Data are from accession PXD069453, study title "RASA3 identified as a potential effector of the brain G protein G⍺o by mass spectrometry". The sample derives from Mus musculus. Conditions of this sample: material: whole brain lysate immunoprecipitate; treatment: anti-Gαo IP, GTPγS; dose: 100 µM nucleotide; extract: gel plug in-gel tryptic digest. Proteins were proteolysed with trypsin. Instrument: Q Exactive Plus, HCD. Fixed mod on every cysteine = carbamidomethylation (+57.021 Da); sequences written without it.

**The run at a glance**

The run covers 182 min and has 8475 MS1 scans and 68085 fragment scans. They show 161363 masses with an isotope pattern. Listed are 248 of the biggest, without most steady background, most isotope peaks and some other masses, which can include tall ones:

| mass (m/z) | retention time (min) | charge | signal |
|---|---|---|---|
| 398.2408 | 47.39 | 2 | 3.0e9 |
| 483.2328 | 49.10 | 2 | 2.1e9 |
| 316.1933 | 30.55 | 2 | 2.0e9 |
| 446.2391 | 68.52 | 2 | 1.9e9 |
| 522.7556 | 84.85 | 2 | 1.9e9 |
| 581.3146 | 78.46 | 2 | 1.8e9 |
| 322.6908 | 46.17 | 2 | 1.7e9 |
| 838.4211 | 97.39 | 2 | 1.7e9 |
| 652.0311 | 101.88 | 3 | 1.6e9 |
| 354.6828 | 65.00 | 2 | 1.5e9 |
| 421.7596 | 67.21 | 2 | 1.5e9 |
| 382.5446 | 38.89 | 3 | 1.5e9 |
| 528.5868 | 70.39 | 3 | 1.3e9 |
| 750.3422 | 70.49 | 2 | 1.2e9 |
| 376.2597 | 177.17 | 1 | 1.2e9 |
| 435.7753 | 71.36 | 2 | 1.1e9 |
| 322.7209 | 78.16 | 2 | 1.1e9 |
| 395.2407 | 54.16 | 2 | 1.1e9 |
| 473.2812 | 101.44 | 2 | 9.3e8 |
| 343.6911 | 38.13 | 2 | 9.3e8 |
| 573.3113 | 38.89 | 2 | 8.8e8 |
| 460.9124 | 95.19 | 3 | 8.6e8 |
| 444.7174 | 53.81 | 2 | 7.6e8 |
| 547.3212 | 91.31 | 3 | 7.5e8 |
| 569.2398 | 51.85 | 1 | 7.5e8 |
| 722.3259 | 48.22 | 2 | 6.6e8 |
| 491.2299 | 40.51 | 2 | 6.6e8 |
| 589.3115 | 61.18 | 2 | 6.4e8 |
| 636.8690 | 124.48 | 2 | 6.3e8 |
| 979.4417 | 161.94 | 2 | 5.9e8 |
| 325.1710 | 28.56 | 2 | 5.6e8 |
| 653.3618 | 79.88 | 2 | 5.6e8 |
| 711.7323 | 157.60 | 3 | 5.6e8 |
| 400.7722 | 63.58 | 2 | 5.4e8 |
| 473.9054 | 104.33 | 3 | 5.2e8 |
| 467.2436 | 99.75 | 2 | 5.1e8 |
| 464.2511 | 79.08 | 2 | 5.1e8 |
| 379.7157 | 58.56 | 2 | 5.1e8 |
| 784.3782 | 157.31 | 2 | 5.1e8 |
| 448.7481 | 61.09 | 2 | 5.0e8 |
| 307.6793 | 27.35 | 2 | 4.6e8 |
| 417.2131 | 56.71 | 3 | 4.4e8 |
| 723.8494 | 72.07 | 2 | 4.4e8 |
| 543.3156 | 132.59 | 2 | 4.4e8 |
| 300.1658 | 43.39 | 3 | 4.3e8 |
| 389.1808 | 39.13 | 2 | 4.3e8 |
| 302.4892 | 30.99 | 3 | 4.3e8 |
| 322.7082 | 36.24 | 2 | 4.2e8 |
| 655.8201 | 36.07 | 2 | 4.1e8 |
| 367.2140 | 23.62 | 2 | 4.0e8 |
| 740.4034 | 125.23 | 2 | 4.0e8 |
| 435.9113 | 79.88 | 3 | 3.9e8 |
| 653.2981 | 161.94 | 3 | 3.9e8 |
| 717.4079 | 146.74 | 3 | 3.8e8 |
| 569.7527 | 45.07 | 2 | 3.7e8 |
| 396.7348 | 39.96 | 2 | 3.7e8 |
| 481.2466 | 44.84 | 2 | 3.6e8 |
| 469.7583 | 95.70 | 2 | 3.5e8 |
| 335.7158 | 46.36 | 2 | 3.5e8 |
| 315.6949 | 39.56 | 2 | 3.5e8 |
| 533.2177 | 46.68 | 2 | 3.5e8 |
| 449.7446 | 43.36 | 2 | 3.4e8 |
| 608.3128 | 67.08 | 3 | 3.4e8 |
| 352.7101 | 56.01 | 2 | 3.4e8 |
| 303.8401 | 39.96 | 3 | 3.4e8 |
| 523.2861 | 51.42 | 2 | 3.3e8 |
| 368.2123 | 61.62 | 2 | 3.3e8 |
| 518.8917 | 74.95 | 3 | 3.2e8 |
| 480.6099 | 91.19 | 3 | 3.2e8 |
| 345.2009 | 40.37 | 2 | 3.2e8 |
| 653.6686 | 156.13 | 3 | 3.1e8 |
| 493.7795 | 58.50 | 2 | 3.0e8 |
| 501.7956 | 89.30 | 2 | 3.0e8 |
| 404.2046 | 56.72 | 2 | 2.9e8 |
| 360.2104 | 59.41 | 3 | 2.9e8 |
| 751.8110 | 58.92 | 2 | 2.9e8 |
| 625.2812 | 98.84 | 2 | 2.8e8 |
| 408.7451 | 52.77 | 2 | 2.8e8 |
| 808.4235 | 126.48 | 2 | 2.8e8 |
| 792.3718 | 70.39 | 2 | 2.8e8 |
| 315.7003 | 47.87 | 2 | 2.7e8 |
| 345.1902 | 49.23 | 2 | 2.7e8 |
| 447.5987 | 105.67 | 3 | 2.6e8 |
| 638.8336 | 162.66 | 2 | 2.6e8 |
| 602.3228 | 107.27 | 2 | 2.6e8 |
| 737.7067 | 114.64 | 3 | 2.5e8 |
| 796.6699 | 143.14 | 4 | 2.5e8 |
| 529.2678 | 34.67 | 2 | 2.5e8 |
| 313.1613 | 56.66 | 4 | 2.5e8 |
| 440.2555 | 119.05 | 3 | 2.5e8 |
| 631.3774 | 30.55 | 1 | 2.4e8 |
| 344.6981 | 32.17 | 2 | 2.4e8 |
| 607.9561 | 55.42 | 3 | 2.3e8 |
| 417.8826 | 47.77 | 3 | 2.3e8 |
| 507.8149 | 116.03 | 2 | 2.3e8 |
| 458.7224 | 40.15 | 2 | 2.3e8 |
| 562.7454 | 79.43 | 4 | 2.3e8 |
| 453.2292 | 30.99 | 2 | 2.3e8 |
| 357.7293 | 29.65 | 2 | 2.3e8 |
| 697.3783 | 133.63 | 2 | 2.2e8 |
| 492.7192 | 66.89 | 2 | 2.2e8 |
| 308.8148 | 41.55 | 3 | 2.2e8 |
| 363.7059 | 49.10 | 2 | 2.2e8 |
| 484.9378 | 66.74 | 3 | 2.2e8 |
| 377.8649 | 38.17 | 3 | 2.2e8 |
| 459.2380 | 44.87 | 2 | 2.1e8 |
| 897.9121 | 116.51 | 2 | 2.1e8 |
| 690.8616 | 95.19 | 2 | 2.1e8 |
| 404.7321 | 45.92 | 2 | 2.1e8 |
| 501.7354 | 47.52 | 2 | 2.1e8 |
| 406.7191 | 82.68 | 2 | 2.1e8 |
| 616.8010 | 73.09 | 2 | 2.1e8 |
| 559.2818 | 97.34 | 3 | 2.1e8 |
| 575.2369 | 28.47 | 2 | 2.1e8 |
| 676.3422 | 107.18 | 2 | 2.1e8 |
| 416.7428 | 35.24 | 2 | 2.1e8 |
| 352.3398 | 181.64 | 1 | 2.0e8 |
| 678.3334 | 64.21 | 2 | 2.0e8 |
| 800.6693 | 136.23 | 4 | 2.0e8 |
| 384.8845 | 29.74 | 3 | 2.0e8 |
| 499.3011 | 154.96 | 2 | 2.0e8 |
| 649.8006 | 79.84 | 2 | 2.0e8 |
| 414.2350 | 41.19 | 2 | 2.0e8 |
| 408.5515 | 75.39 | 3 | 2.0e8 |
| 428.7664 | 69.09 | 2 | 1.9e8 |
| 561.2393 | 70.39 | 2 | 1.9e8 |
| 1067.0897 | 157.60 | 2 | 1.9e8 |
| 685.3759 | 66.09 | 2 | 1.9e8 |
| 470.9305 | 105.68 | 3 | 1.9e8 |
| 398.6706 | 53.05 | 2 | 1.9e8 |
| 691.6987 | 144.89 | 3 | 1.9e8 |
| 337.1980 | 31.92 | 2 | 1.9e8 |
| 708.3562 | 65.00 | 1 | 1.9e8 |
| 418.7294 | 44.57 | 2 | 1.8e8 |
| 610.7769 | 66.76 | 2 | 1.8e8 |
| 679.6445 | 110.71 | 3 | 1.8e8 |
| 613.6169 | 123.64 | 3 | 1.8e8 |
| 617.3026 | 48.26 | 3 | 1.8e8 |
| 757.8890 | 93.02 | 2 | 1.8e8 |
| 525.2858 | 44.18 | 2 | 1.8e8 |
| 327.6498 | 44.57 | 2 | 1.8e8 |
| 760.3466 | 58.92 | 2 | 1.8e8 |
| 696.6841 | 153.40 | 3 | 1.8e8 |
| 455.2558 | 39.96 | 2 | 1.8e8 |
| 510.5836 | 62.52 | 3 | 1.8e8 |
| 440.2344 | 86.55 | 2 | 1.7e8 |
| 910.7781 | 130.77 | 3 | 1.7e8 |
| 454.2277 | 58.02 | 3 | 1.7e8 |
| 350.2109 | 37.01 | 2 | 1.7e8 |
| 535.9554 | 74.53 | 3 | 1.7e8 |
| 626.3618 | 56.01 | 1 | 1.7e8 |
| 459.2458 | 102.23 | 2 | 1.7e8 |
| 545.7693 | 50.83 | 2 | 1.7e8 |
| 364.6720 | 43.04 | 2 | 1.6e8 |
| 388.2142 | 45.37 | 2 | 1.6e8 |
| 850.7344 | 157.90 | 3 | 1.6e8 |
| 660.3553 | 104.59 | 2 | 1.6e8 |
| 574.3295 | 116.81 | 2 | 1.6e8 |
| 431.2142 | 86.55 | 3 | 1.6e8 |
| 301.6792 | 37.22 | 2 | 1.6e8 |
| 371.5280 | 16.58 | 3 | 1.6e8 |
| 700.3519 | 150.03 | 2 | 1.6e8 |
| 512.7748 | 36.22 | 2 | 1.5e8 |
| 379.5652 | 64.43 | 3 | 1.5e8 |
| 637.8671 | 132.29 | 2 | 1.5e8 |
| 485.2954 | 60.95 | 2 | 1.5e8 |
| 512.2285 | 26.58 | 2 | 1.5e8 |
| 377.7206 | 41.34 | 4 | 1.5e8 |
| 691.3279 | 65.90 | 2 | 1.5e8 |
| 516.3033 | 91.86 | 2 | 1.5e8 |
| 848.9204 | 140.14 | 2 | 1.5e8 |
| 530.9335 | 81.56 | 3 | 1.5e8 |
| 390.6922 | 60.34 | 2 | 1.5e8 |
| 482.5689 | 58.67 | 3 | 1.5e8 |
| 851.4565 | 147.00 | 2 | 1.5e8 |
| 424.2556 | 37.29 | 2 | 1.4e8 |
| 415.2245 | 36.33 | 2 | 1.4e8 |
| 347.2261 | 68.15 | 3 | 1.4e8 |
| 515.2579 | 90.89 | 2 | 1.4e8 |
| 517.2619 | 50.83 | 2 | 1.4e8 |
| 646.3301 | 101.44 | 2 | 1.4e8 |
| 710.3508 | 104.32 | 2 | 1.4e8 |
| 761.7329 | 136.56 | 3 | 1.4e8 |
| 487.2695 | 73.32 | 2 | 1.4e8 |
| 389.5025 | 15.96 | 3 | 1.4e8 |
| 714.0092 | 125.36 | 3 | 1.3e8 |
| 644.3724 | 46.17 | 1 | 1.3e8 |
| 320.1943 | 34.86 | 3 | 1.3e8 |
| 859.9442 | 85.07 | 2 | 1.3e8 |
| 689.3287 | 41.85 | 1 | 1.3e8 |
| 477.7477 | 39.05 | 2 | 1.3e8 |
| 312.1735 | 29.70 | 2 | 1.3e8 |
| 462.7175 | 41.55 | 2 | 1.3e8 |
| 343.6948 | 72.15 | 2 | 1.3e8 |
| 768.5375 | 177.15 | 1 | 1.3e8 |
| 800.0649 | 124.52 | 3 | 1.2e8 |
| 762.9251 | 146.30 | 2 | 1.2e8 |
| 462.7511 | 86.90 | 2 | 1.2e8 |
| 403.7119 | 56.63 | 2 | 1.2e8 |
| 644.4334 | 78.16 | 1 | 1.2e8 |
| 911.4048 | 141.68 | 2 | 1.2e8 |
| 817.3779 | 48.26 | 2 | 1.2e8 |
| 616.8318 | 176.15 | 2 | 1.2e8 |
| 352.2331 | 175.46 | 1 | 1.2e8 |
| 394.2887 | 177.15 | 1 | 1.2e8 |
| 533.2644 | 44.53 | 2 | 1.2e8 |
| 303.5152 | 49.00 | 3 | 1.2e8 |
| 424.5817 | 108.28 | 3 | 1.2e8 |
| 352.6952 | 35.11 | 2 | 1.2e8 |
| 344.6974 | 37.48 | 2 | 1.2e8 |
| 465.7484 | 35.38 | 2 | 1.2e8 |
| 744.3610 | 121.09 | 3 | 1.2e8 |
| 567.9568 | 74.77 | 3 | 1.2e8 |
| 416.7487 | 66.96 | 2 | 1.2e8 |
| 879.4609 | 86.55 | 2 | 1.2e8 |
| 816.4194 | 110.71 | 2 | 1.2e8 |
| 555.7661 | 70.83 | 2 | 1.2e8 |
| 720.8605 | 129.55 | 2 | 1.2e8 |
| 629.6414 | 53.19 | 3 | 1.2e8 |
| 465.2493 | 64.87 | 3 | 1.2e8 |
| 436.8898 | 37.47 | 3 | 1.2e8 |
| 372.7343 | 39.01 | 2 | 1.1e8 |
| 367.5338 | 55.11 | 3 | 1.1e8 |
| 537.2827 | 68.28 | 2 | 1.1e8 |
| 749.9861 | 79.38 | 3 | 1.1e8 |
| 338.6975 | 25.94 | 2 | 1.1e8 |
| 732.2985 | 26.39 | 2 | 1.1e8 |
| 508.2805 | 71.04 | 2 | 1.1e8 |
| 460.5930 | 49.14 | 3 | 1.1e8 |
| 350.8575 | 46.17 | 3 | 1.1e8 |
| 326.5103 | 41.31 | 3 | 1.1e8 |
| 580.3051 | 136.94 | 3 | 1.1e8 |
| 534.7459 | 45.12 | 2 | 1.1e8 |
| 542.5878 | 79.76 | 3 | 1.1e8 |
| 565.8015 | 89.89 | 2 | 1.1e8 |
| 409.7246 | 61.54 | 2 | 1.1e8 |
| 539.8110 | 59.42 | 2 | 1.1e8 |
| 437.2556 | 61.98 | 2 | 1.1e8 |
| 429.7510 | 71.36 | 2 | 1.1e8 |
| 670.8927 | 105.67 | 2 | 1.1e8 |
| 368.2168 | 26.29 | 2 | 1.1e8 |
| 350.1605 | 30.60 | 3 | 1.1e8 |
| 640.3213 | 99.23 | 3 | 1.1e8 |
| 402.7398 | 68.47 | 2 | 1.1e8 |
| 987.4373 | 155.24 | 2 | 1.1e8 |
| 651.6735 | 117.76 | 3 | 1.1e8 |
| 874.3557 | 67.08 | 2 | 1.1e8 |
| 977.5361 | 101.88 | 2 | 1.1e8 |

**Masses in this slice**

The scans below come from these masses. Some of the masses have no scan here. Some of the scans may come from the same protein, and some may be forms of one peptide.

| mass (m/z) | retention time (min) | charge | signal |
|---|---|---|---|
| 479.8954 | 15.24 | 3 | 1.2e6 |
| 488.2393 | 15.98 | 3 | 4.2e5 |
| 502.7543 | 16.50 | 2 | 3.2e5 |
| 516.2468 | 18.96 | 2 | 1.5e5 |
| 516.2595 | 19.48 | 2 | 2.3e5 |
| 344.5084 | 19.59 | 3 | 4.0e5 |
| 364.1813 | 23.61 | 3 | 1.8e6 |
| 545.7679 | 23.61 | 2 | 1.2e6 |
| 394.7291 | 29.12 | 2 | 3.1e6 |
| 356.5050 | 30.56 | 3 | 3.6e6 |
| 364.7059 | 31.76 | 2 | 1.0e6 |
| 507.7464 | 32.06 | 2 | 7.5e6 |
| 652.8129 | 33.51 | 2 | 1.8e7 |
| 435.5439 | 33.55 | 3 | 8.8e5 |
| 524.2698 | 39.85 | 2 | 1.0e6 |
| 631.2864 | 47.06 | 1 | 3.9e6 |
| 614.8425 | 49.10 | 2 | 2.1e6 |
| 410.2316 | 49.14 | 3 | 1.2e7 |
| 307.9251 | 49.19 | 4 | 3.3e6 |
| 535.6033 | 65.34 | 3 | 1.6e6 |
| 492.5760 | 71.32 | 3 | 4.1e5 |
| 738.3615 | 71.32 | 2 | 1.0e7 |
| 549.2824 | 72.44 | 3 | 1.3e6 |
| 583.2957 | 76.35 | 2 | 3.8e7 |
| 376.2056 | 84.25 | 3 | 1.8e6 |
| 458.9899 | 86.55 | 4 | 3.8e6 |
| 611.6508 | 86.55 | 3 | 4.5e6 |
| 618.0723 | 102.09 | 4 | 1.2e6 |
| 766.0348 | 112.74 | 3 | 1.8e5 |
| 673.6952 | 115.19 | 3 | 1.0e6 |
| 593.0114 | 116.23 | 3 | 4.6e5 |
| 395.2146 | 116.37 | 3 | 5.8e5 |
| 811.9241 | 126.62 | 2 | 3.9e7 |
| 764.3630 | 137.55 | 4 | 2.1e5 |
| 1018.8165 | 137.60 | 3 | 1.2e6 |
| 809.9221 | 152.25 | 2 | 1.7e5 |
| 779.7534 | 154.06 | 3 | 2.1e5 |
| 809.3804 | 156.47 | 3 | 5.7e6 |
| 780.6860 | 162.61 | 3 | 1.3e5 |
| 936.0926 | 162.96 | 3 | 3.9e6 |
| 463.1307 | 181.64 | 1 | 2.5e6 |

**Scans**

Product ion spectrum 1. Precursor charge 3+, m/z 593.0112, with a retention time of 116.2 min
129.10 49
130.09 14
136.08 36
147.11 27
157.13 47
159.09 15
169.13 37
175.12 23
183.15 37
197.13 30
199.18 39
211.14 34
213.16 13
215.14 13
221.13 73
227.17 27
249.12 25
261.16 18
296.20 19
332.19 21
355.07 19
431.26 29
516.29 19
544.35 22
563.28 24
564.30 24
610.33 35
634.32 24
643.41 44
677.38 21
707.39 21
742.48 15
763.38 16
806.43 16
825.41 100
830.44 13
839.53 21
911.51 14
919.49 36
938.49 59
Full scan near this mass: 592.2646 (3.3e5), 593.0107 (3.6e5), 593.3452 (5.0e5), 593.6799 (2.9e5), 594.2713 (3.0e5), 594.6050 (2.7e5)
Annotation: y1 +K 147.11; y2 +N 261.16; y3 +A 332.19; y4 +V 431.26; y6 +VI 643.41; y7 +V 742.48; y8 +P 839.53; b2 +LL 227.17; b7 825.41; b8 +L 938.49; y1-H2O 129.10; y1-NH3 130.09; a2 199.18; int PVV 296.20
Rank 1: LLDRDPDLPVVIVANK, 0.99
Source protein: ADP-ribosylation factor-like protein 10 (Arl10, Q9QXJ4)

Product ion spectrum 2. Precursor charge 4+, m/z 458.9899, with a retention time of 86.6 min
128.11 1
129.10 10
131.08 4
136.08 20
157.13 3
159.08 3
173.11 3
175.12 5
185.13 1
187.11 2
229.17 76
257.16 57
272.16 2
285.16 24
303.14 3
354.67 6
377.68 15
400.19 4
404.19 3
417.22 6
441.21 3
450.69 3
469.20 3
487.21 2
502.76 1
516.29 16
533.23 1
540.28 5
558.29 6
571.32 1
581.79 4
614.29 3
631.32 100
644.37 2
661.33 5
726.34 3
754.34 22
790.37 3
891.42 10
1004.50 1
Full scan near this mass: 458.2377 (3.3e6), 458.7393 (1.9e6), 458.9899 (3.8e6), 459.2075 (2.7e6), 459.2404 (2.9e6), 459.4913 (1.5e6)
Annotation: y2 +HF 303.14; y3 +T 404.19; y4 +E 533.23; y5 +K 661.33; y6 +E 790.37; y7 +T 891.42; y8 +I 1004.50; y8²⁺ 502.76; y10²⁺ +SA 581.79; b6 558.29; b6-H2O 540.28
Rank 1: VKGDGTISAITEKETHF, 0.90
Source protein: Sodium- and chloride-dependent GABA transporter 3 (Slc6a11, P31650)

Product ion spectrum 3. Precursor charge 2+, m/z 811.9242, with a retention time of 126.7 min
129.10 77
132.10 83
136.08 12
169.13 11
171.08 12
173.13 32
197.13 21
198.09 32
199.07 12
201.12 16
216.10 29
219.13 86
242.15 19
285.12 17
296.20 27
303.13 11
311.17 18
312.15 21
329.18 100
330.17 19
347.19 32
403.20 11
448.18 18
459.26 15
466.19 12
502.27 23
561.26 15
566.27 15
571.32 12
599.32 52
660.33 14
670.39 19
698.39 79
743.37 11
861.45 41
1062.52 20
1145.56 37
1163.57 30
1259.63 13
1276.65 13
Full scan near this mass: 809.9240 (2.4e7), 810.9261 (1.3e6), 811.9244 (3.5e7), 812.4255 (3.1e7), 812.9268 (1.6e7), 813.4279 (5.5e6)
Annotation: no assignments
Rank 1: not identified

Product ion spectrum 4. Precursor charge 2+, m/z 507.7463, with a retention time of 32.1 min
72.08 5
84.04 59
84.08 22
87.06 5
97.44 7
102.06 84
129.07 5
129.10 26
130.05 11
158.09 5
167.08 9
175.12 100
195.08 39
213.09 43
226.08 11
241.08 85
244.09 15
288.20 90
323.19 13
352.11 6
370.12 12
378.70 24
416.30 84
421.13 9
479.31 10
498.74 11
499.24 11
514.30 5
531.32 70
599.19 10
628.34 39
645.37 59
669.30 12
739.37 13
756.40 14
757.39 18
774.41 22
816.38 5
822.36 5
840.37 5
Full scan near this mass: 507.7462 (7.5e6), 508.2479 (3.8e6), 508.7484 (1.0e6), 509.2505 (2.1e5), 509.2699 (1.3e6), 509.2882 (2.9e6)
Annotation: y1 +R 175.12; y2 +L 288.20; y3 +K 416.30; y4 +D 531.32; y5 +N 645.37; y5²⁺ 323.19; y6 +E 774.41; b2 +(-17.03)-QE 241.08; b3 +E 370.12; b5 +ND 599.19; b7 +KL 840.37; y1-NH3 158.09; y4-NH3 514.30; y5-NH3 628.34; y6-H2O 756.40; y6-NH3 757.39; y6-H2O²⁺ 378.70; b3-H2O 352.11; b7-H2O 822.36; a1 84.04; a2 213.09; precursor-H2O²⁺ 498.74; precursor-NH3²⁺ 499.24; int EN-H2O 226.08; int EN 244.09; imm(K-NH3) 84.08; imm(N) 87.06; imm(E) 102.06
Rank 1: (-17.03)-QEENDKLR, 0.99
Source protein: Spectrin alpha chain, non-erythrocytic 1 (Sptan1, P16546)

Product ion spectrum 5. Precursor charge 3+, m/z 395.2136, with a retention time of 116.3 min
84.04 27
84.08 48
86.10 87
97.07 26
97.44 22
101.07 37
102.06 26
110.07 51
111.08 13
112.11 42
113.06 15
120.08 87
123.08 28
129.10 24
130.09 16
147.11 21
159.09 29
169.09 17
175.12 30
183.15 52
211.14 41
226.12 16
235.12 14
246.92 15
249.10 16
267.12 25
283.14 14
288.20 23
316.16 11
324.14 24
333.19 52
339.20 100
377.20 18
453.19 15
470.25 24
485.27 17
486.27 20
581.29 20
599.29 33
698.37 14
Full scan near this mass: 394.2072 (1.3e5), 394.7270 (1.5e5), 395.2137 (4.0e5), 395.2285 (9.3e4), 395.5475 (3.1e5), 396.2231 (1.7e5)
Annotation: y1 +K 147.11; y2 +W 333.19; y3 +H 470.25; y4 +E 599.29; y5 +V 698.37; b2 +(+26.02)-LA 211.14; b3 +Q 339.20; b4 +F 486.27; y1-H2O 129.10; y1-NH3 130.09; y2-NH3 316.16; y4-H2O 581.29; a1 112.11; a2 183.15; int HW 324.14; int EHW 453.19; imm(E-H2O) 84.04; imm(K-NH3) 84.08; imm(L/I) 86.10; imm(Q) 101.07; imm(E) 102.06; imm(H) 110.07; imm(F) 120.08; imm(W) 159.09
Rank 1: (+26.02)-LAQFVEHWK, 0.90
Source protein: Spectrin alpha chain, non-erythrocytic 1 (Sptan1, P16546)

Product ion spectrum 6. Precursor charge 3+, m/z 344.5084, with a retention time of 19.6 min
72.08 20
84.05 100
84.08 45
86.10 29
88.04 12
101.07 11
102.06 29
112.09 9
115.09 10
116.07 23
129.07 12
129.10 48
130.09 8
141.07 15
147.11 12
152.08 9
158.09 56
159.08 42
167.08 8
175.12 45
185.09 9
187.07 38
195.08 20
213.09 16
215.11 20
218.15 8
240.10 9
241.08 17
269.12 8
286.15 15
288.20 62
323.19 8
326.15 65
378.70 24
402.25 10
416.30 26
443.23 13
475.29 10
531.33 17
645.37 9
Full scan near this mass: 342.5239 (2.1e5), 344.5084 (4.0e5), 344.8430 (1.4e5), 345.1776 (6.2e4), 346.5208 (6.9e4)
Against scan 4, the neutral mass is about 17.03 Da heavier. Shared peaks include that scan's y1, y2, y3, y4, y5 and y5²⁺.
Annotation: y1 +R 175.12; y2 +L 288.20; y3 +K 416.30; y4 +D 531.33; y5 +N 645.37; y5²⁺ 323.19; y1-NH3 158.09; y6-H2O²⁺ 378.70; y7-H2O²⁺ 443.23; b2-H2O 240.10; b2-NH3 241.08; a1 101.07; imm(E-H2O) 84.05; imm(K-NH3) 84.08; imm(L/I) 86.10; imm(D) 88.04; imm(E) 102.06; imm(R-NH3) 112.09
Rank 1: QEENDKLR, 0.99
Source protein: Spectrin alpha chain, non-erythrocytic 1 (Sptan1, P16546)

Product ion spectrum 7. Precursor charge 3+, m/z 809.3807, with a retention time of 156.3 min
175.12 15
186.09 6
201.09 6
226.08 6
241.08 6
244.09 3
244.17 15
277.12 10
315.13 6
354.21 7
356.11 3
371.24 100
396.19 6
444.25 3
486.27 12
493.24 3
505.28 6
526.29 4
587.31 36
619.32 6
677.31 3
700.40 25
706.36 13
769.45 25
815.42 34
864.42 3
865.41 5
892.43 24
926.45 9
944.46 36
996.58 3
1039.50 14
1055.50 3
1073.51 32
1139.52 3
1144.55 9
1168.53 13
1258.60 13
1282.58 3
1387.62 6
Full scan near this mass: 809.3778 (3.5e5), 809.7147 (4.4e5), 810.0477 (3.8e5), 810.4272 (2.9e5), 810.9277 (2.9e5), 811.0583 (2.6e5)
Annotation: y1 +R 175.12; y3 +PV 371.24; y4 +D 486.27; y5 +T 587.31; y6 +L 700.40; y7 +D 815.42; y8 +E 944.46; y9 +E 1073.51; y10 +A 1144.55; y11 +N 1258.60; y12 +E 1387.62; b5 505.28; b6 +N 619.32; b7 +S 706.36; b8 +W 892.43; b9 +F 1039.50; b10 +E 1168.53; b11 +N 1282.58; b12²⁺ +A 677.31; y3-NH3 354.21; y8-H2O 926.45; y9-H2O 1055.50; int NA 186.09; int AE 201.09; int EN-H2O 226.08; int EN 244.09; int FE 277.12; int ENA 315.13
Rank 1: KASAFNSWFENAEEDLTDPVR, 0.99
Source protein: Spectrin alpha chain, non-erythrocytic 1 (Sptan1, P16546)

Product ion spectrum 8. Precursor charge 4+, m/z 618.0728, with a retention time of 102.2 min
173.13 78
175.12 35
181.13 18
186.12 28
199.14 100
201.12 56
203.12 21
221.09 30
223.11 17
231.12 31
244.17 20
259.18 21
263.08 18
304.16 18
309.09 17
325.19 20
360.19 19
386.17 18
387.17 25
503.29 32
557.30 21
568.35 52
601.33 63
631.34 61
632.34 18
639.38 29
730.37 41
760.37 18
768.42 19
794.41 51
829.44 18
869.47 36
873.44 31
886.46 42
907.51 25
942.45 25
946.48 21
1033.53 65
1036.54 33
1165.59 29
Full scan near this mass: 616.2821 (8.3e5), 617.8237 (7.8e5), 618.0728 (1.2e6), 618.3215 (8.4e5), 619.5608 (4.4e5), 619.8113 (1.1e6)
Annotation: y1 +R 175.12; y4 +NLT 503.29; y6 +YQ 794.41; y8 +EL 1036.54; y9 +E 1165.59; y3-H2O²⁺ 186.12; int PYV 360.19
Rank 1: (+43.01)-ALSSEGKPYVTKEELYQNLTR, 0.30; other, 0.70
Source protein: Spectrin alpha chain, non-erythrocytic 1 (Sptan1, P16546), if the peptide is right

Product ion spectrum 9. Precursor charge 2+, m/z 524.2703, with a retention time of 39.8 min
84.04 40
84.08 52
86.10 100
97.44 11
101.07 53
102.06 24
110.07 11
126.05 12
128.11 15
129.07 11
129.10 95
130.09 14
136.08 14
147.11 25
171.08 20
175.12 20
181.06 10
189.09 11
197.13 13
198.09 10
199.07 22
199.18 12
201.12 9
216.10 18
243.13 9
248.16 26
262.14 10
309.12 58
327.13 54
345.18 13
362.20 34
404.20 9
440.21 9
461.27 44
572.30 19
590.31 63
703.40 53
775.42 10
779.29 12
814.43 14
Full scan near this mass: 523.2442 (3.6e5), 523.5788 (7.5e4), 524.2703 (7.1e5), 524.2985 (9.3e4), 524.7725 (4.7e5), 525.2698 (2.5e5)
Annotation: y1 +K 147.11; y2 +T 248.16; y3 +N 362.20; y4 +V 461.27; y5 +E 590.31; y6 +L 703.40; y1-H2O 129.10; y1-NH3 130.09; y3-NH3 345.18; y5-H2O 572.30; y7-NH3 814.43; b2-H2O 199.07; b3-H2O 327.13; b4-H2O 440.21; a1 102.06; a2 189.09; int SQ-H2O 198.09; int SQ 216.10; int LE 243.13; imm(E-H2O) 84.04; imm(K-NH3) 84.08; imm(L/I) 86.10; imm(Q) 101.07
Rank 1: ESQLEVNTK, 0.99
Source protein: Leucine zipper putative tumor suppressor 1 (Lzts1, P60853)

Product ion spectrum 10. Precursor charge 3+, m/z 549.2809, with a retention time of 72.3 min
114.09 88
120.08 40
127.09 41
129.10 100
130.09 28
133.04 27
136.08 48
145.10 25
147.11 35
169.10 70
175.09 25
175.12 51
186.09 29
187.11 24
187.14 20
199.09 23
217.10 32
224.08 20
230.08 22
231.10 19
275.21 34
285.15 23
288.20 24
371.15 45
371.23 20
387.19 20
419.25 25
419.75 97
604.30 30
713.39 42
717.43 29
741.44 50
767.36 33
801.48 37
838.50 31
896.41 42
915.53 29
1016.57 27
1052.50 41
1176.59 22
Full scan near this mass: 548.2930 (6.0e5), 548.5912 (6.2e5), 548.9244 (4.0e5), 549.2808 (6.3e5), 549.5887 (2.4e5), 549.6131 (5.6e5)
Annotation: y1 +K 147.11; y2 +K 275.21; y7 801.48; y8 +N 915.53; y9 +T 1016.57; y10 +C 1176.59; b3 +(+42.01)-VND 371.15; y1-H2O 129.10; y1-NH3 130.09; a1 114.09; imm(C(cam)) 133.04
Rank 1: (+42.01)-VNDVCTNGQDLIKK, 0.90
Source protein: Spectrin alpha chain, non-erythrocytic 1 (Sptan1, P16546)

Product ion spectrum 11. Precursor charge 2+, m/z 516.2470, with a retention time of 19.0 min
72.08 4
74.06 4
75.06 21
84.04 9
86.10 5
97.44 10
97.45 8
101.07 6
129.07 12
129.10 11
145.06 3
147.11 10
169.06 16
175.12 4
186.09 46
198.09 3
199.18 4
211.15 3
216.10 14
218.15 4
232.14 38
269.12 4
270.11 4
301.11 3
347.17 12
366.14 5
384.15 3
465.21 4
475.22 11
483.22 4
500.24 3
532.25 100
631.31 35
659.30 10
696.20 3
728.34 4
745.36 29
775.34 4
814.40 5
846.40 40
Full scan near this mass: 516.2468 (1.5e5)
Annotation: y1 +R 175.12; y2 +G 232.14; y3 +D 347.17; y4 +Q 475.22; y5 +G 532.25; y6 +V 631.31; y7 +N 745.36; y8 +T 846.40; b2 +GQ 186.09; b5 +TNV 500.24; y7-NH3 728.34; b2-NH3 169.06; b3-H2O 269.12; b3-NH3 270.11; b4-NH3 384.15; b5-NH3 483.22; int TN-H2O 198.09; int TN 216.10; int GQD 301.11; imm(V) 72.08; imm(T) 74.06; imm(Q-NH3) 84.04; imm(Q) 101.07
Rank 1: GQTNVGQDGR, 0.99
Source protein: Vacuolar protein sorting-associated protein 53 homolog (Vps53, Q8CCB4)

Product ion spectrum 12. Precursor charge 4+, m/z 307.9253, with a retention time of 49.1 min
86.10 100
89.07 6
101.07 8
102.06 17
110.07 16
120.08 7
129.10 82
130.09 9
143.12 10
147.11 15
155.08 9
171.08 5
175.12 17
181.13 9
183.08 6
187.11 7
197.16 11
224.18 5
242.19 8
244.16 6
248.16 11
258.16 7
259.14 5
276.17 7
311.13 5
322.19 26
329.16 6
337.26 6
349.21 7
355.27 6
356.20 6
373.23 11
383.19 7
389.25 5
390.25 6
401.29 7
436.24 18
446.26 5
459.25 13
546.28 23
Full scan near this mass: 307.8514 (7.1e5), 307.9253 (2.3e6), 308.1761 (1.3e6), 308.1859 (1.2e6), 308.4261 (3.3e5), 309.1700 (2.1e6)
Annotation: y1 +R 175.12; y2 +F 322.19; y3 +H 459.25; y4 +S 546.28; b2 +KL 242.19; b3 +L 355.27; y5-NH3²⁺ 329.16; b2-H2O 224.18; b3-H2O 337.26; imm(L/I) 86.10; imm(Q) 101.07; imm(E) 102.06; imm(H) 110.07; imm(F) 120.08
Rank 1: KLLEAQSHFR, 0.99
Source protein: Spectrin alpha chain, non-erythrocytic 1 (Sptan1, P16546)

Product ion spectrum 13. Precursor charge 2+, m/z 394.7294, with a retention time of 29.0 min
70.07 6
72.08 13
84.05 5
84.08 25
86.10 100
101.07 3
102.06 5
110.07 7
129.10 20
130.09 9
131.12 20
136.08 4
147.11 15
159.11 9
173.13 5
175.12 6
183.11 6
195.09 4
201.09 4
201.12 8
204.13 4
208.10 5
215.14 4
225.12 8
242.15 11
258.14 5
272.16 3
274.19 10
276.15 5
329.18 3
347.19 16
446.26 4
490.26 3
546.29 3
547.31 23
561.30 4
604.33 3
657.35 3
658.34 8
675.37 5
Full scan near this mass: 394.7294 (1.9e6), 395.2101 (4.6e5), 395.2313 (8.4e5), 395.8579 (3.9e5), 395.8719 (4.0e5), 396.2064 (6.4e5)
Annotation: y1 +K 147.11; y2 +E 276.15; y3 +A 347.19; y4 +V 446.26; y5 +T 547.31; y6 +Q 675.37; b2 +LQ 242.15; y1-H2O 129.10; y1-NH3 130.09; y2-H2O 258.14; y3-H2O 329.18; y6-NH3 658.34; b2-NH3 225.12; int TV-CO 173.13; int TV-H2O 183.11; int AE 201.09; int TV 201.12; int TVA 272.16; imm(V) 72.08; imm(E-H2O) 84.05; imm(K-NH3) 84.08; imm(L/I) 86.10; imm(Q) 101.07; imm(E) 102.06
Rank 1: LQTVAEK, 0.99
Source protein: DNA damage-binding protein 1 (Ddb1, Q3U1J4)

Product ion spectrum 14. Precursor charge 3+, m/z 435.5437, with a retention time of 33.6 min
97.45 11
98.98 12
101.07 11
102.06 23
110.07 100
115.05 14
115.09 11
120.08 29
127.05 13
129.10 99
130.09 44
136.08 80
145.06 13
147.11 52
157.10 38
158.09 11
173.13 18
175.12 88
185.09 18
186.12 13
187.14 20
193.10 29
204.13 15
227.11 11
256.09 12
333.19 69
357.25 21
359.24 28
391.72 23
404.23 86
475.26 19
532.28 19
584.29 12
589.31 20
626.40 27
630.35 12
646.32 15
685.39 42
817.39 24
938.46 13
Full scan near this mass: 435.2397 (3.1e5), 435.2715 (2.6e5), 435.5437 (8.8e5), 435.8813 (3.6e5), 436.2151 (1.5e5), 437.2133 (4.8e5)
Annotation: y1 +R 175.12; y3 +GT 333.19; y4 +A 404.23; y5 +A 475.26; y6 +G 532.28; y7 +G 589.31; y8 +G 646.32; y11 +GGG 817.39; b2 +GS 145.06; y1-NH3 158.09; b2-H2O 127.05; b3-H2O 256.09; imm(E) 102.06
Rank 1: GSETLGGGGGGAAGTR, 0.99
Source protein: Sodium- and chloride-dependent GABA transporter 3 (Slc6a11, P31650)

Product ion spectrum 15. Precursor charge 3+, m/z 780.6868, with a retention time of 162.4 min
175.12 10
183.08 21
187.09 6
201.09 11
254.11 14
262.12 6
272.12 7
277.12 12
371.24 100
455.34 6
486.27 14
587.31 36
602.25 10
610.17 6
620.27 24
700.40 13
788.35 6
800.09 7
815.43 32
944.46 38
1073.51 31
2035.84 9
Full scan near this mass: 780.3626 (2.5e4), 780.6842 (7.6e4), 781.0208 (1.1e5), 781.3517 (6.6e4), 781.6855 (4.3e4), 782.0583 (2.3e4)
Relative to scan 7, the neutral mass is about 86.08 Da lighter. The peaks in common include scan 7's y1, y3, y4, y5, y6, y7, y8 and y9. Shifted by that mass: that scan's b7 to 620.27 (b6 here).
Annotation: y1 +R 175.12; y3 +PV 371.24; y4 +D 486.27; y5 +T 587.31; y6 +L 700.40; y7 +D 815.43; y8 +E 944.46; y9 +E 1073.51; b2 +(+42.01)-AS 201.09; b3 +A 272.12; b6 +FNS 620.27; b2-H2O 183.08; b3-H2O 254.11; b6-H2O 602.25; int FE 277.12
Rank 1: (+42.01)-ASAFNSWFENAEEDLTDPVR, 0.90
Source protein: Spectrin alpha chain, non-erythrocytic 1 (Sptan1, P16546)

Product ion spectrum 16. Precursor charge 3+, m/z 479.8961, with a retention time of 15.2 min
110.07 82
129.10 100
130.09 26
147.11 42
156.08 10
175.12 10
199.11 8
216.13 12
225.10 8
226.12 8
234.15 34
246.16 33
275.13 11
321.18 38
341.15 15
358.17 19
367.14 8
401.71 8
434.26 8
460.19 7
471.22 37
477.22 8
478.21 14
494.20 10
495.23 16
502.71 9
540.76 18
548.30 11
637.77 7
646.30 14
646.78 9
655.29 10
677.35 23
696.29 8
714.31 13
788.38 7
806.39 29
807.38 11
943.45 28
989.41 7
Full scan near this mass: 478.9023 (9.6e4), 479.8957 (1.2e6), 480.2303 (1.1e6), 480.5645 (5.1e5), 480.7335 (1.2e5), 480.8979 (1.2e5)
Annotation: y1 +K 147.11; y2 +S 234.15; y3 +S 321.18; y4 +I 434.26; y5 +N 548.30; y6 +E 677.35; y7 +E 806.39; y8 +H 943.45; y9²⁺ +H 540.76; y11²⁺ +NN(+0.98) 655.29; b3 +KNN(+0.98) 358.17; b4 +H 495.23; b8²⁺ 502.71; y1-H2O 129.10; y1-NH3 130.09; y2-H2O 216.13; y7-H2O 788.38; y11-NH3²⁺ 646.78; b2-NH3 226.12; b3-NH3 341.15; b4-H2O 477.22; b4-NH3 478.21; b8-NH3²⁺ 494.20; b11-NH3²⁺ 637.77; int HH 275.13; int NN(+0.98)H 367.14; imm(H) 110.07
Rank 1: KNN(+0.98)HHEENISSK, 0.60; KN(+0.98)NHHEENISSK, 0.35
Positional isomers that this scan does not fully resolve.
Source protein: Spectrin alpha chain, non-erythrocytic 1 (Sptan1, P16546)

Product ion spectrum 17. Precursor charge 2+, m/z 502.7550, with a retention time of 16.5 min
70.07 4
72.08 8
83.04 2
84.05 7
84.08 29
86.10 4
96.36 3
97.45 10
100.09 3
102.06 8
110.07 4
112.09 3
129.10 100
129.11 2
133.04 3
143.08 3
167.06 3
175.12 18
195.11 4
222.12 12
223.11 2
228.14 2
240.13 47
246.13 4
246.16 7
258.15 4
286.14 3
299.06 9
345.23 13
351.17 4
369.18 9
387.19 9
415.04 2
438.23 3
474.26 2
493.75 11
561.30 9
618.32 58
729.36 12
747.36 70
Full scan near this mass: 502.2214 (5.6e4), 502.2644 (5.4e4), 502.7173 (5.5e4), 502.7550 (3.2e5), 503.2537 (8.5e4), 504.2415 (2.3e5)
Annotation: y1 +R 175.12; y2 +A 246.16; y3 +V 345.23; y4 +E 474.26; y5 +S 561.30; y6 +G 618.32; y7 +E 747.36; y8²⁺ +K 438.23; b2 +EK 258.15; b3 +E 387.19; y7-H2O 729.36; b2-H2O 240.13; b3-H2O 369.18; a1 102.06; precursor-H2O²⁺ 493.75; imm(V) 72.08; imm(E-H2O) 84.05; imm(K-NH3) 84.08; imm(R-NH3) 112.09; imm(R) 129.11
Rank 1: EKEGSEVAR, 0.99
Source protein: Vacuolar protein sorting-associated protein 53 homolog (Vps53, Q8CCB4)

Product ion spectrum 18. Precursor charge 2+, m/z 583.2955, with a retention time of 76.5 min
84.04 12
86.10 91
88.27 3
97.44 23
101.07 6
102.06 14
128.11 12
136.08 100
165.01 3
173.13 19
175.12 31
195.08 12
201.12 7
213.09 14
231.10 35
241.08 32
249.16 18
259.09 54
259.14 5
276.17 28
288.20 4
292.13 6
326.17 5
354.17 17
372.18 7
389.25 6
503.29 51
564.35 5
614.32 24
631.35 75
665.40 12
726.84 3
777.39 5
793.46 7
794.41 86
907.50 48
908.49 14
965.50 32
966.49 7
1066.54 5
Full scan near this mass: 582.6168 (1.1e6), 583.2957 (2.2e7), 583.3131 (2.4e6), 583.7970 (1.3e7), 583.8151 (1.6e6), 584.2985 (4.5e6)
Annotation: y1 +R 175.12; y2 +T 276.17; y3 +L 389.25; y4 +N 503.29; y5 +Q 631.35; y6 +Y 794.41; y7 +L 907.50; b2 +EE 259.09; b3 +L 372.18; y2-NH3 259.14; y5-NH3 614.32; y6-NH3 777.39; b2-H2O 241.08; b3-H2O 354.17; a1 102.06; a2 231.10; int YQ 292.13; imm(E-H2O) 84.04; imm(L/I) 86.10; imm(Q) 101.07; imm(Y) 136.08
Rank 1: EELYQNLTR, 0.99
Source protein: Spectrin alpha chain, non-erythrocytic 1 (Sptan1, P16546)

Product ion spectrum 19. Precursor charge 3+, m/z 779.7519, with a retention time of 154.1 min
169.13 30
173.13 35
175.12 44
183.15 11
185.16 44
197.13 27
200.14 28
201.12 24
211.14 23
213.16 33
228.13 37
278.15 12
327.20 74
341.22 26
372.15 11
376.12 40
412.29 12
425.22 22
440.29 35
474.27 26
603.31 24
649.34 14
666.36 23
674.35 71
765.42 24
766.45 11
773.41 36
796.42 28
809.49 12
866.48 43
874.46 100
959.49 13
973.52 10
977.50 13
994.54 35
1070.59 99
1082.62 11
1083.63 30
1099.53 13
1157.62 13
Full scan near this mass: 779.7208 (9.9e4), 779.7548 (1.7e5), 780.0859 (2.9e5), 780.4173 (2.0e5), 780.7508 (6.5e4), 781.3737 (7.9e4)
Annotation: y1 +R 175.12; y4 +ALD 474.27; y5 +E 603.31; y6 +A 674.35; y7 +V 773.41; y8 +T 874.46; y10 +PV 1070.59; y11 +S 1157.62; b2 +VI 213.16; b3 +N 327.20; b4 +I 440.29; b8 809.49; a2 185.16; a4 412.29; int PV-CO 169.13; int VT-CO 173.13; int PV 197.13; int IN-CO 200.14; int VT 201.12; int IN 228.13; int INI 341.22
Rank 1: VINIINAAQENSPVTVAEALDR, 0.99
Source protein: High affinity cAMP-specific and IBMX-insensitive 3',5'-cyclic phosphodiesterase 8B (Pde8b, E9Q4S1)

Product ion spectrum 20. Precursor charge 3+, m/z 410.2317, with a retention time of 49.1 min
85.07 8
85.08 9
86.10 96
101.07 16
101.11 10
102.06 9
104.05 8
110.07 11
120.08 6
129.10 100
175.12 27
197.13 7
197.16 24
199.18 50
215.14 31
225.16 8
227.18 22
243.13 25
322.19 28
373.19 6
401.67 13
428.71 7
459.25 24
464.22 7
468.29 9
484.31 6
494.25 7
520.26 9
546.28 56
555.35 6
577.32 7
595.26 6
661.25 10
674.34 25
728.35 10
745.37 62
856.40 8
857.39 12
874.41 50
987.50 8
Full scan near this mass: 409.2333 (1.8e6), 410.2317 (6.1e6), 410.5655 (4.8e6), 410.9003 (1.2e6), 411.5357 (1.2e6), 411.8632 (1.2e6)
The same neutral mass as scan 12, at another charge and at about the same time. Recurring here: scan 12's y1, y2, y3 and y4.
Annotation: y1 +R 175.12; y2 +F 322.19; y3 +H 459.25; y4 +S 546.28; y5 +Q 674.34; y6 +A 745.37; y6²⁺ 373.19; y7 +E 874.41; y8 +L 987.50; y8²⁺ 494.25; b4 484.31; b5 +A 555.35; y6-NH3 728.35; y7-H2O 856.40; y7-NH3 857.39; y7-H2O²⁺ 428.71; b2-NH3 225.16; a1 101.11; int LL-CO 199.18; int LE-CO 215.14; int LL 227.18; int LE 243.13; imm(L/I) 86.10; imm(Q) 101.07; imm(E) 102.06; imm(H) 110.07; imm(F) 120.08
Rank 1: KLLEAQSHFR, 0.99
Source protein: Spectrin alpha chain, non-erythrocytic 1 (Sptan1, P16546)

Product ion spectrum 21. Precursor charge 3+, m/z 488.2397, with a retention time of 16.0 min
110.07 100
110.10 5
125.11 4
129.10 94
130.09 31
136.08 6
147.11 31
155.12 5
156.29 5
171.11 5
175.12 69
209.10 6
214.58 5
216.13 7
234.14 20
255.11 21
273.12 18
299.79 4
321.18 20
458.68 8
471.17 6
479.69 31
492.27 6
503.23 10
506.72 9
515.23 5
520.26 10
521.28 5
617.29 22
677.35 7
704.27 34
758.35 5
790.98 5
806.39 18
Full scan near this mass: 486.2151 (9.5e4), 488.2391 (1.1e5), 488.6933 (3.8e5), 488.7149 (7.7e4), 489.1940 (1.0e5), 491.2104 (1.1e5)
Annotation: y1 +K 147.11; y2 +S 234.14; y3 +S 321.18; y6 +ENI 677.35; y7 +E 806.39; b1 +(+26.02)-K 155.12; b4 +NNH 520.26; b8²⁺ 515.23; y1-H2O 129.10; y1-NH3 130.09; y2-H2O 216.13; b4-NH3 503.23; b8-NH3²⁺ 506.72; a4 492.27; imm(H) 110.07
Rank 1: (+26.02)-KNNHHEENISSK, 0.85; other, 0.15
Source protein: Spectrin alpha chain, non-erythrocytic 1 (Sptan1, P16546)

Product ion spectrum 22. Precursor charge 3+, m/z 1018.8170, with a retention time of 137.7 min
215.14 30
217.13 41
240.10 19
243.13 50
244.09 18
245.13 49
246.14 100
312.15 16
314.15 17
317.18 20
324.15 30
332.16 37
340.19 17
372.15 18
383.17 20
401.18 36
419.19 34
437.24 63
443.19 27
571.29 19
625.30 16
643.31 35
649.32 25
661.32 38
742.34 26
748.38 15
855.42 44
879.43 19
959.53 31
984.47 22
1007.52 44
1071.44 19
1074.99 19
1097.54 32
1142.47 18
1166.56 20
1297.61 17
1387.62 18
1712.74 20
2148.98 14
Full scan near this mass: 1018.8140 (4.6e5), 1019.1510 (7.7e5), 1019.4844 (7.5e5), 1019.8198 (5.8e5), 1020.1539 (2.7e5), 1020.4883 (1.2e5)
Annotation: y2 +VQ 246.14; y3 +A 317.18; y14 1387.62; b2 +IE 243.13; b3 +P 340.19; b6 +FSS 661.32; b8 +PP 855.42; b9 +E 984.47; y7-NH3 742.34; b6-H2O 643.31; a2 215.14; int PDV 312.15; int PFS-H2O 314.15; int PPE 324.15; int PFS 332.16; int NEQ 372.15; int PFSS 419.19; int PPEL 437.24; int ANEQ 443.19; int PDVMK 571.29; int PPELPD 649.32
Rank 1: IEPFSSPPELPDVMKPQDSGGSANEQAVQ, 0.90
Source protein: Elongin-B (Elob, P62869)

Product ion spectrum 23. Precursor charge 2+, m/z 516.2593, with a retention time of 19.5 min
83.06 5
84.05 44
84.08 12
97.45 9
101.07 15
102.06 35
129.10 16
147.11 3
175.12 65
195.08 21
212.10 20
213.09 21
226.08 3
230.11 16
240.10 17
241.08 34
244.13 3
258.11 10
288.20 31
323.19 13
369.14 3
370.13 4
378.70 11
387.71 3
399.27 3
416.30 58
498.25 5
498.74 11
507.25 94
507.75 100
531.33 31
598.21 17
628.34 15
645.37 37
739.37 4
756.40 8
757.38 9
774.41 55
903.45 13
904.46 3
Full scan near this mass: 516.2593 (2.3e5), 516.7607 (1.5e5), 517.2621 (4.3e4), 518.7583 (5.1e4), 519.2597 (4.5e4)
Same neutral mass as scan 6, in a different charge state and at about the same time. The peaks in common include scan 6's y1, y2, y3, y4, y5 and y5²⁺.
Annotation: y1 +R 175.12; y2 +L 288.20; y3 +K 416.30; y4 +D 531.33; y5 +N 645.37; y5²⁺ 323.19; y6 +E 774.41; y6²⁺ 387.71; y7 +E 903.45; b2 +QE 258.11; y3-NH3 399.27; y5-NH3 628.34; y6-H2O 756.40; y6-NH3 757.38; y6-H2O²⁺ 378.70; b2-H2O 240.10; b2-NH3 241.08; b3-H2O 369.14; b3-NH3 370.13; b5-H2O 598.21; a1 101.07; a2 230.11; precursor-H2O²⁺ 507.25; precursor-NH3²⁺ 507.75; int DK 244.13; imm(E-H2O) 84.05; imm(K-NH3) 84.08; imm(E) 102.06
Rank 1: QEENDKLR, 0.99
Source protein: Spectrin alpha chain, non-erythrocytic 1 (Sptan1, P16546)

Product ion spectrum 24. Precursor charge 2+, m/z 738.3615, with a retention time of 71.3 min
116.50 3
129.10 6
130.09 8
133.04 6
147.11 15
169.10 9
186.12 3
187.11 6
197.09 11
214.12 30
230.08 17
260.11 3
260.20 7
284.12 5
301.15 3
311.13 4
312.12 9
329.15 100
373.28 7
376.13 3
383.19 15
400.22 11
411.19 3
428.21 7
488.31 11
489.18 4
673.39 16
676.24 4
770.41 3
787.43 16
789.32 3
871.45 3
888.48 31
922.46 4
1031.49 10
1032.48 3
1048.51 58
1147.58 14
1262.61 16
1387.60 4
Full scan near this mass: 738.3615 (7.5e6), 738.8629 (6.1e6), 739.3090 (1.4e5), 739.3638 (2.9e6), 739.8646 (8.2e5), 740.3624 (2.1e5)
Annotation: y1 +K 147.11; y2 +I 260.20; y3 +L 373.28; y4 +D 488.31; y6 +GQ 673.39; y7 +N 787.43; y8 +T 888.48; y9 +C 1048.51; y10 +V 1147.58; y11 +D 1262.61; b2 +VN 214.12; b3 +D 329.15; b4 +V 428.21; y1-H2O 129.10; y1-NH3 130.09; y7-NH3 770.41; y8-NH3 871.45; y9-NH3 1031.49; b2-NH3 197.09; b3-H2O 311.13; b3-NH3 312.12; b4-NH3 411.19; a2 186.12; a3 301.15; a4 400.22; int ND 230.08; int VC 260.11; int CTN 376.13; int NDVC 489.18; imm(C(cam)) 133.04
Rank 1: VNDVCTNGQDLIK, 0.99
Source protein: Spectrin alpha chain, non-erythrocytic 1 (Sptan1, P16546)

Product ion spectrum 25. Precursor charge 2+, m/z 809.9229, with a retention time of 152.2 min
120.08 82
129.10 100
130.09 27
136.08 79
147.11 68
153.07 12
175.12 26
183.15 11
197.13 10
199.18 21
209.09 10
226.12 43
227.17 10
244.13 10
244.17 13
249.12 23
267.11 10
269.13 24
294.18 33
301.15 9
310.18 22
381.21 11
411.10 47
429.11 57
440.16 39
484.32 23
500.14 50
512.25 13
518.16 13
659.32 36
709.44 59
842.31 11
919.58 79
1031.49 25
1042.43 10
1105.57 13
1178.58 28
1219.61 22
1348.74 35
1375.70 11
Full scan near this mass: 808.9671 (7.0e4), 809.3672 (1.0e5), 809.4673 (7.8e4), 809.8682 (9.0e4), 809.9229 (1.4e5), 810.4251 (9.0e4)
Annotation: y1 +K 147.11; y2 +Y 310.18; y3 +A 381.21; y4 +M 512.25; y5 +F 659.32; y9 1105.57; y10 +N 1219.61; y12 +GV 1375.70; b2 +DK 244.13; b3 +G 301.15; y1-H2O 129.10; y1-NH3 130.09; b2-H2O 226.12; imm(F) 120.08; imm(Y) 136.08
Rank 1: DKGVNSFLVFMAYK, 0.90
Source protein: Dihydropyrimidinase-related protein 4 (Dpysl4, O35098)

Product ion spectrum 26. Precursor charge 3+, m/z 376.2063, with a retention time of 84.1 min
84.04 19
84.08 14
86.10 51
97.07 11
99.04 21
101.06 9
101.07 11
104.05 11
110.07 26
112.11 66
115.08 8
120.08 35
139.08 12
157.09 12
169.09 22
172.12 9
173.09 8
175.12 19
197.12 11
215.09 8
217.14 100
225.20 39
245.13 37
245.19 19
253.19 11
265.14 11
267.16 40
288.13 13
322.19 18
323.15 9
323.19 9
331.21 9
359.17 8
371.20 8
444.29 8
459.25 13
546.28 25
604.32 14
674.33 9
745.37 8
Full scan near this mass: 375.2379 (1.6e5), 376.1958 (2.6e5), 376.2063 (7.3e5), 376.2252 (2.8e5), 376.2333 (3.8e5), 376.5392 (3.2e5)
Compared with scan 12, the neutral mass is about 102.08 Da lighter. Shared peaks include that scan's y1, y2, y3 and y4. Shifted by that mass: that scan's b3 to 253.19 (b2 here).
Annotation: y1 +R 175.12; y2 +F 322.19; y3 +H 459.25; y4 +S 546.28; y5 +Q 674.33; y6 +A 745.37; b2 +(+26.02)-LL 253.19; a1 112.11; a2 225.20; imm(E-H2O) 84.04; imm(L/I) 86.10; imm(Q) 101.07; imm(H) 110.07; imm(F) 120.08
Rank 1: (+26.02)-LLEAQSHFR, 0.80; other, 0.20
Source protein: Spectrin alpha chain, non-erythrocytic 1 (Sptan1, P16546), if the peptide is right

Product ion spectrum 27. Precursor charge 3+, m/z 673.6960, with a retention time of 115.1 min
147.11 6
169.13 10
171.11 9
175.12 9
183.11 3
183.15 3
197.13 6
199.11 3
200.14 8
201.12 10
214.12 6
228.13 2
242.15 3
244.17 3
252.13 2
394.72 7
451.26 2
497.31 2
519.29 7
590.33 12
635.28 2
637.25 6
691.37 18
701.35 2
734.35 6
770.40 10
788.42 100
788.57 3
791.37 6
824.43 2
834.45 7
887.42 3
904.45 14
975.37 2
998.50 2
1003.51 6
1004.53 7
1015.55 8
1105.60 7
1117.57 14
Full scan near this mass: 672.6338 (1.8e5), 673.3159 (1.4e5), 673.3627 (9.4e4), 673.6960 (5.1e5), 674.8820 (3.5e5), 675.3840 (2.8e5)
Annotation: no assignments
Rank 1: unknown

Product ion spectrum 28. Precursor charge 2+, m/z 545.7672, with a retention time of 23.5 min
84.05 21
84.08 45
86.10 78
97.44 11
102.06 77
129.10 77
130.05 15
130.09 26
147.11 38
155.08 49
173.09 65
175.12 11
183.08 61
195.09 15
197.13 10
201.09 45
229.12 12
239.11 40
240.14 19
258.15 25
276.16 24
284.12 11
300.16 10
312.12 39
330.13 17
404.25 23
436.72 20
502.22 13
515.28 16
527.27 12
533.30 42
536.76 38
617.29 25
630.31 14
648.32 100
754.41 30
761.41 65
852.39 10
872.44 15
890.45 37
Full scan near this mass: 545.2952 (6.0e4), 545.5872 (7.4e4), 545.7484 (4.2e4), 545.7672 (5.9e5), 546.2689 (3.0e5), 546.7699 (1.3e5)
Annotation: y1 +K 147.11; y2 +E 276.16; y3 +K 404.25; y4 +E 533.30; y5 +D 648.32; y6 +L 761.41; y7 +E 890.45; b2 +EA 201.09; b3 +E 330.13; y1-H2O 129.10; y1-NH3 130.09; y2-H2O 258.15; y4-H2O 515.28; y5-H2O 630.31; y7-H2O 872.44; y7-H2O²⁺ 436.72; b2-H2O 183.08; b3-H2O 312.12; a1 102.06; a2 173.09; precursor-H2O²⁺ 536.76; int LD 229.12; int DEKE 502.22; imm(E-H2O) 84.05; imm(K-NH3) 84.08; imm(L/I) 86.10
Rank 1: EAELDEKEK, 0.99
Source protein: Isoform 7 of Ankyrin-2 (Ank2, Q8C8R3-7)

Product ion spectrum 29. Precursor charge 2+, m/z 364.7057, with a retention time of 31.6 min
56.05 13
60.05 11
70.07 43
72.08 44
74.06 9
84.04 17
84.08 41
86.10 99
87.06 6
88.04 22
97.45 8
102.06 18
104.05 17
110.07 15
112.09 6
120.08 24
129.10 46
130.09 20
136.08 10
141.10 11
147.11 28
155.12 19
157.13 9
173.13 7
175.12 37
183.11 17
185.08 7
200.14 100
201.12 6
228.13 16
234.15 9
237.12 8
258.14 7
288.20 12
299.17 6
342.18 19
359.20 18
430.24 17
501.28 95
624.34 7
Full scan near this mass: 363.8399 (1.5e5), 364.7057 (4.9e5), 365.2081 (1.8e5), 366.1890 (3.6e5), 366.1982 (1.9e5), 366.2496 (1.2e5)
Annotation: y1 +R 175.12; y3 +PS 359.20; y4 +A 430.24; y5 +A 501.28; b2 +(+43.01)-LA 228.13; b3 +A 299.17; y3-NH3 342.18; a1 129.10; a2 200.14; imm(S) 60.05; imm(P) 70.07; imm(L/I) 86.10; imm(R-NH3) 112.09
Rank 1: (+43.01)-LAAAPSR, 0.85; other, 0.15
Source protein: A-type voltage-gated potassium channel KCND2 (Kcnd2, Q9Z0V2)

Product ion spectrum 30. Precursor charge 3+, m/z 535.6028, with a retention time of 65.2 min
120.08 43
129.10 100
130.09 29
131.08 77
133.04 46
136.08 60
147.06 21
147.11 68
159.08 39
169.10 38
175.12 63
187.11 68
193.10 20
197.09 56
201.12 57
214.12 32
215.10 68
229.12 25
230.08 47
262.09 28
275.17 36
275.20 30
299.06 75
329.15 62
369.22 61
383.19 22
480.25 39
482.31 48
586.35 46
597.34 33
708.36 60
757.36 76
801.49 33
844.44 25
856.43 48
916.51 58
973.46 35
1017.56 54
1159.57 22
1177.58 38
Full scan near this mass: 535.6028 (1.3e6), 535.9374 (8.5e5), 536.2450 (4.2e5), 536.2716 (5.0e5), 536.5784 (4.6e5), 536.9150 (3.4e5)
Relative to scan 10, the neutral mass is about 41.03 Da lighter. Shared peaks include that scan's y1, y2 and y7.
Annotation: y1 +K 147.11; y2 +K 275.20; y7 801.49; y8 +N(+0.98) 916.51; y9 +T 1017.56; y10 +C 1177.58; b2 +VN 214.12; b3 +D 329.15; y1-H2O 129.10; y1-NH3 130.09; y10-H2O 1159.57; b2-NH3 197.09; imm(C(cam)) 133.04
Rank 1: VNDVCTN(+0.98)GQDLIKK, 0.98
Source protein: Spectrin alpha chain, non-erythrocytic 1 (Sptan1, P16546)

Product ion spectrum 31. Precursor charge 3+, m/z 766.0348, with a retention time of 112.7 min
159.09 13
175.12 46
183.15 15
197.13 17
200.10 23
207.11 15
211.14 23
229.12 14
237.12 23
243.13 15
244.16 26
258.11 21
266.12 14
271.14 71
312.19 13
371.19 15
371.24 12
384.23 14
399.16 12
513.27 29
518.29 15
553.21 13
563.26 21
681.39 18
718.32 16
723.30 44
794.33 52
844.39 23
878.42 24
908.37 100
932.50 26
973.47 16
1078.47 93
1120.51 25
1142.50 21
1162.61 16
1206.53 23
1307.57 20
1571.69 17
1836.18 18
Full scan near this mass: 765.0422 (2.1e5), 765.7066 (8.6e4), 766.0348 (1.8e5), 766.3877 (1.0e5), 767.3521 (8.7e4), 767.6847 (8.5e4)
Annotation: y1 +R 175.12; y4 +EQM 563.26; y5 +C 723.30; y6 +A 794.33; y7 +N 908.37; y9 +GL 1078.47; y10 +Q 1206.53; y13 +TYT 1571.69; b3 +AAQ 271.14; b4 +L 384.23; b5 +E 513.27; int PI-CO 183.15; int AQ 200.10; int PI 211.14; int LE 243.13; int EQ 258.11; int PIT 312.19; int QLE 371.19
Rank 1: AAQLEPITYTQGLNACEQMR picked at isotope +2, 0.99
Source protein: Rho-related GTP-binding protein RhoF (Rhof, Q8BYP3)

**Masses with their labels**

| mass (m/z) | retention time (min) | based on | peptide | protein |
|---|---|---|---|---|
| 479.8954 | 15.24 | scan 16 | KNN(+0.98)HHEENISSK (site uncertain) | Sptan1 |
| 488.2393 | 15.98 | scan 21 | (+26.02)-KNNHHEENISSK | Sptan1 |
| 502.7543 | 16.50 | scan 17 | EKEGSEVAR | Vps53 |
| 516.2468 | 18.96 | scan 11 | GQTNVGQDGR | Vps53 |
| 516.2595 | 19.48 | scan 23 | QEENDKLR | Sptan1 |
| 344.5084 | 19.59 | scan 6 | QEENDKLR | Sptan1 |
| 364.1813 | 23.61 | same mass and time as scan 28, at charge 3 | EAELDEKEK | Ank2 |
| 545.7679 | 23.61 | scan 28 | EAELDEKEK | Ank2 |
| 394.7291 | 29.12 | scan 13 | LQTVAEK | Ddb1 |
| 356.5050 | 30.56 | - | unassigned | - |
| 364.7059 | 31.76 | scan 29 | (+43.01)-LAAAPSR | Kcnd2 |
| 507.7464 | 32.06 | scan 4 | (-17.03)-QEENDKLR | Sptan1 |
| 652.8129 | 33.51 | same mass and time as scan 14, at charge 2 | GSETLGGGGGGAAGTR | Slc6a11 |
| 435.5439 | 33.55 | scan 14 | GSETLGGGGGGAAGTR | Slc6a11 |
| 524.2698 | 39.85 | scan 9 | ESQLEVNTK | Lzts1 |
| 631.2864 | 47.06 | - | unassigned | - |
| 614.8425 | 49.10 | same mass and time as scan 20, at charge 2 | KLLEAQSHFR | Sptan1 |
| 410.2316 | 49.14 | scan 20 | KLLEAQSHFR | Sptan1 |
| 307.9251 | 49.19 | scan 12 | KLLEAQSHFR | Sptan1 |
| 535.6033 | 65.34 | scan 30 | VNDVCTN(+0.98)GQDLIKK | Sptan1 |
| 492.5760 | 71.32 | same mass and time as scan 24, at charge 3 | VNDVCTNGQDLIK | Sptan1 |
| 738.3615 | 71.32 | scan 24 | VNDVCTNGQDLIK | Sptan1 |
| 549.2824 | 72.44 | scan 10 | (+42.01)-VNDVCTNGQDLIKK | Sptan1 |
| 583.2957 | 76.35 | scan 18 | EELYQNLTR | Sptan1 |
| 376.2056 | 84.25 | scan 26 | (+26.02)-LLEAQSHFR (uncertain) | Sptan1, if the peptide is right |
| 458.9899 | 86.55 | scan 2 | VKGDGTISAITEKETHF | Slc6a11 |
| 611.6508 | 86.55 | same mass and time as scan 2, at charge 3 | VKGDGTISAITEKETHF | Slc6a11 |
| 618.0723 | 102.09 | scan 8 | (+43.01)-ALSSEGKPYVTKEELYQNLTR (only a guess) | Sptan1, if the peptide is right |
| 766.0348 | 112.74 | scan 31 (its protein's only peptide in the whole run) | AAQLEPITYTQGLNACEQMR picked at isotope +2 | Rhof (rests on one peptide) |
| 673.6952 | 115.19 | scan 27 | unassigned | - |
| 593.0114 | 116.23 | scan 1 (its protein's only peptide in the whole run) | LLDRDPDLPVVIVANK | Arl10 (rests on one peptide) |
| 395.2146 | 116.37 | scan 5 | (+26.02)-LAQFVEHWK | Sptan1 |
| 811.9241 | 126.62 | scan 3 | unassigned | - |
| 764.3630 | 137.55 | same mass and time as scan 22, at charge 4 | IEPFSSPPELPDVMKPQDSGGSANEQAVQ | Elob |
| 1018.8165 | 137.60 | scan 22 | IEPFSSPPELPDVMKPQDSGGSANEQAVQ | Elob |
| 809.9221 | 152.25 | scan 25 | DKGVNSFLVFMAYK | Dpysl4 |
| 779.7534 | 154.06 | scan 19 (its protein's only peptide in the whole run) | VINIINAAQENSPVTVAEALDR | Pde8b (rests on one peptide) |
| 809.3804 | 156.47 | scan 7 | KASAFNSWFENAEEDLTDPVR | Sptan1 |
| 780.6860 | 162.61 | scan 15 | (+42.01)-ASAFNSWFENAEEDLTDPVR | Sptan1 |
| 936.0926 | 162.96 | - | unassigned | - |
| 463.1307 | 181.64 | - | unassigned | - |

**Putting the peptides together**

- Scans 2 and 14: 2 peptides of Sodium- and chloride-dependent GABA transporter 3 (Slc6a11, P31650). These scans cover residues 20-35 and 611-627 of its 627 residues.
- Scans 4, 5, 6, 7, 10, 12, 15, 16, 18, 20, 21, 23, 24 and 30: 9 peptides of Spectrin alpha chain, non-erythrocytic 1 (Sptan1, P16546). These scans cover residues 1845-1853, 1926-1950, 2078-2087, 2099-2119, 2200-2207 and 2427-2435 of its 2472 residues. Scans 8 and 26 may belong here too.
- Scans 11 and 17: 2 peptides of Vacuolar protein sorting-associated protein 53 homolog (Vps53, Q8CCB4). These scans cover residues 85-94 and 535-543 of its 832 residues.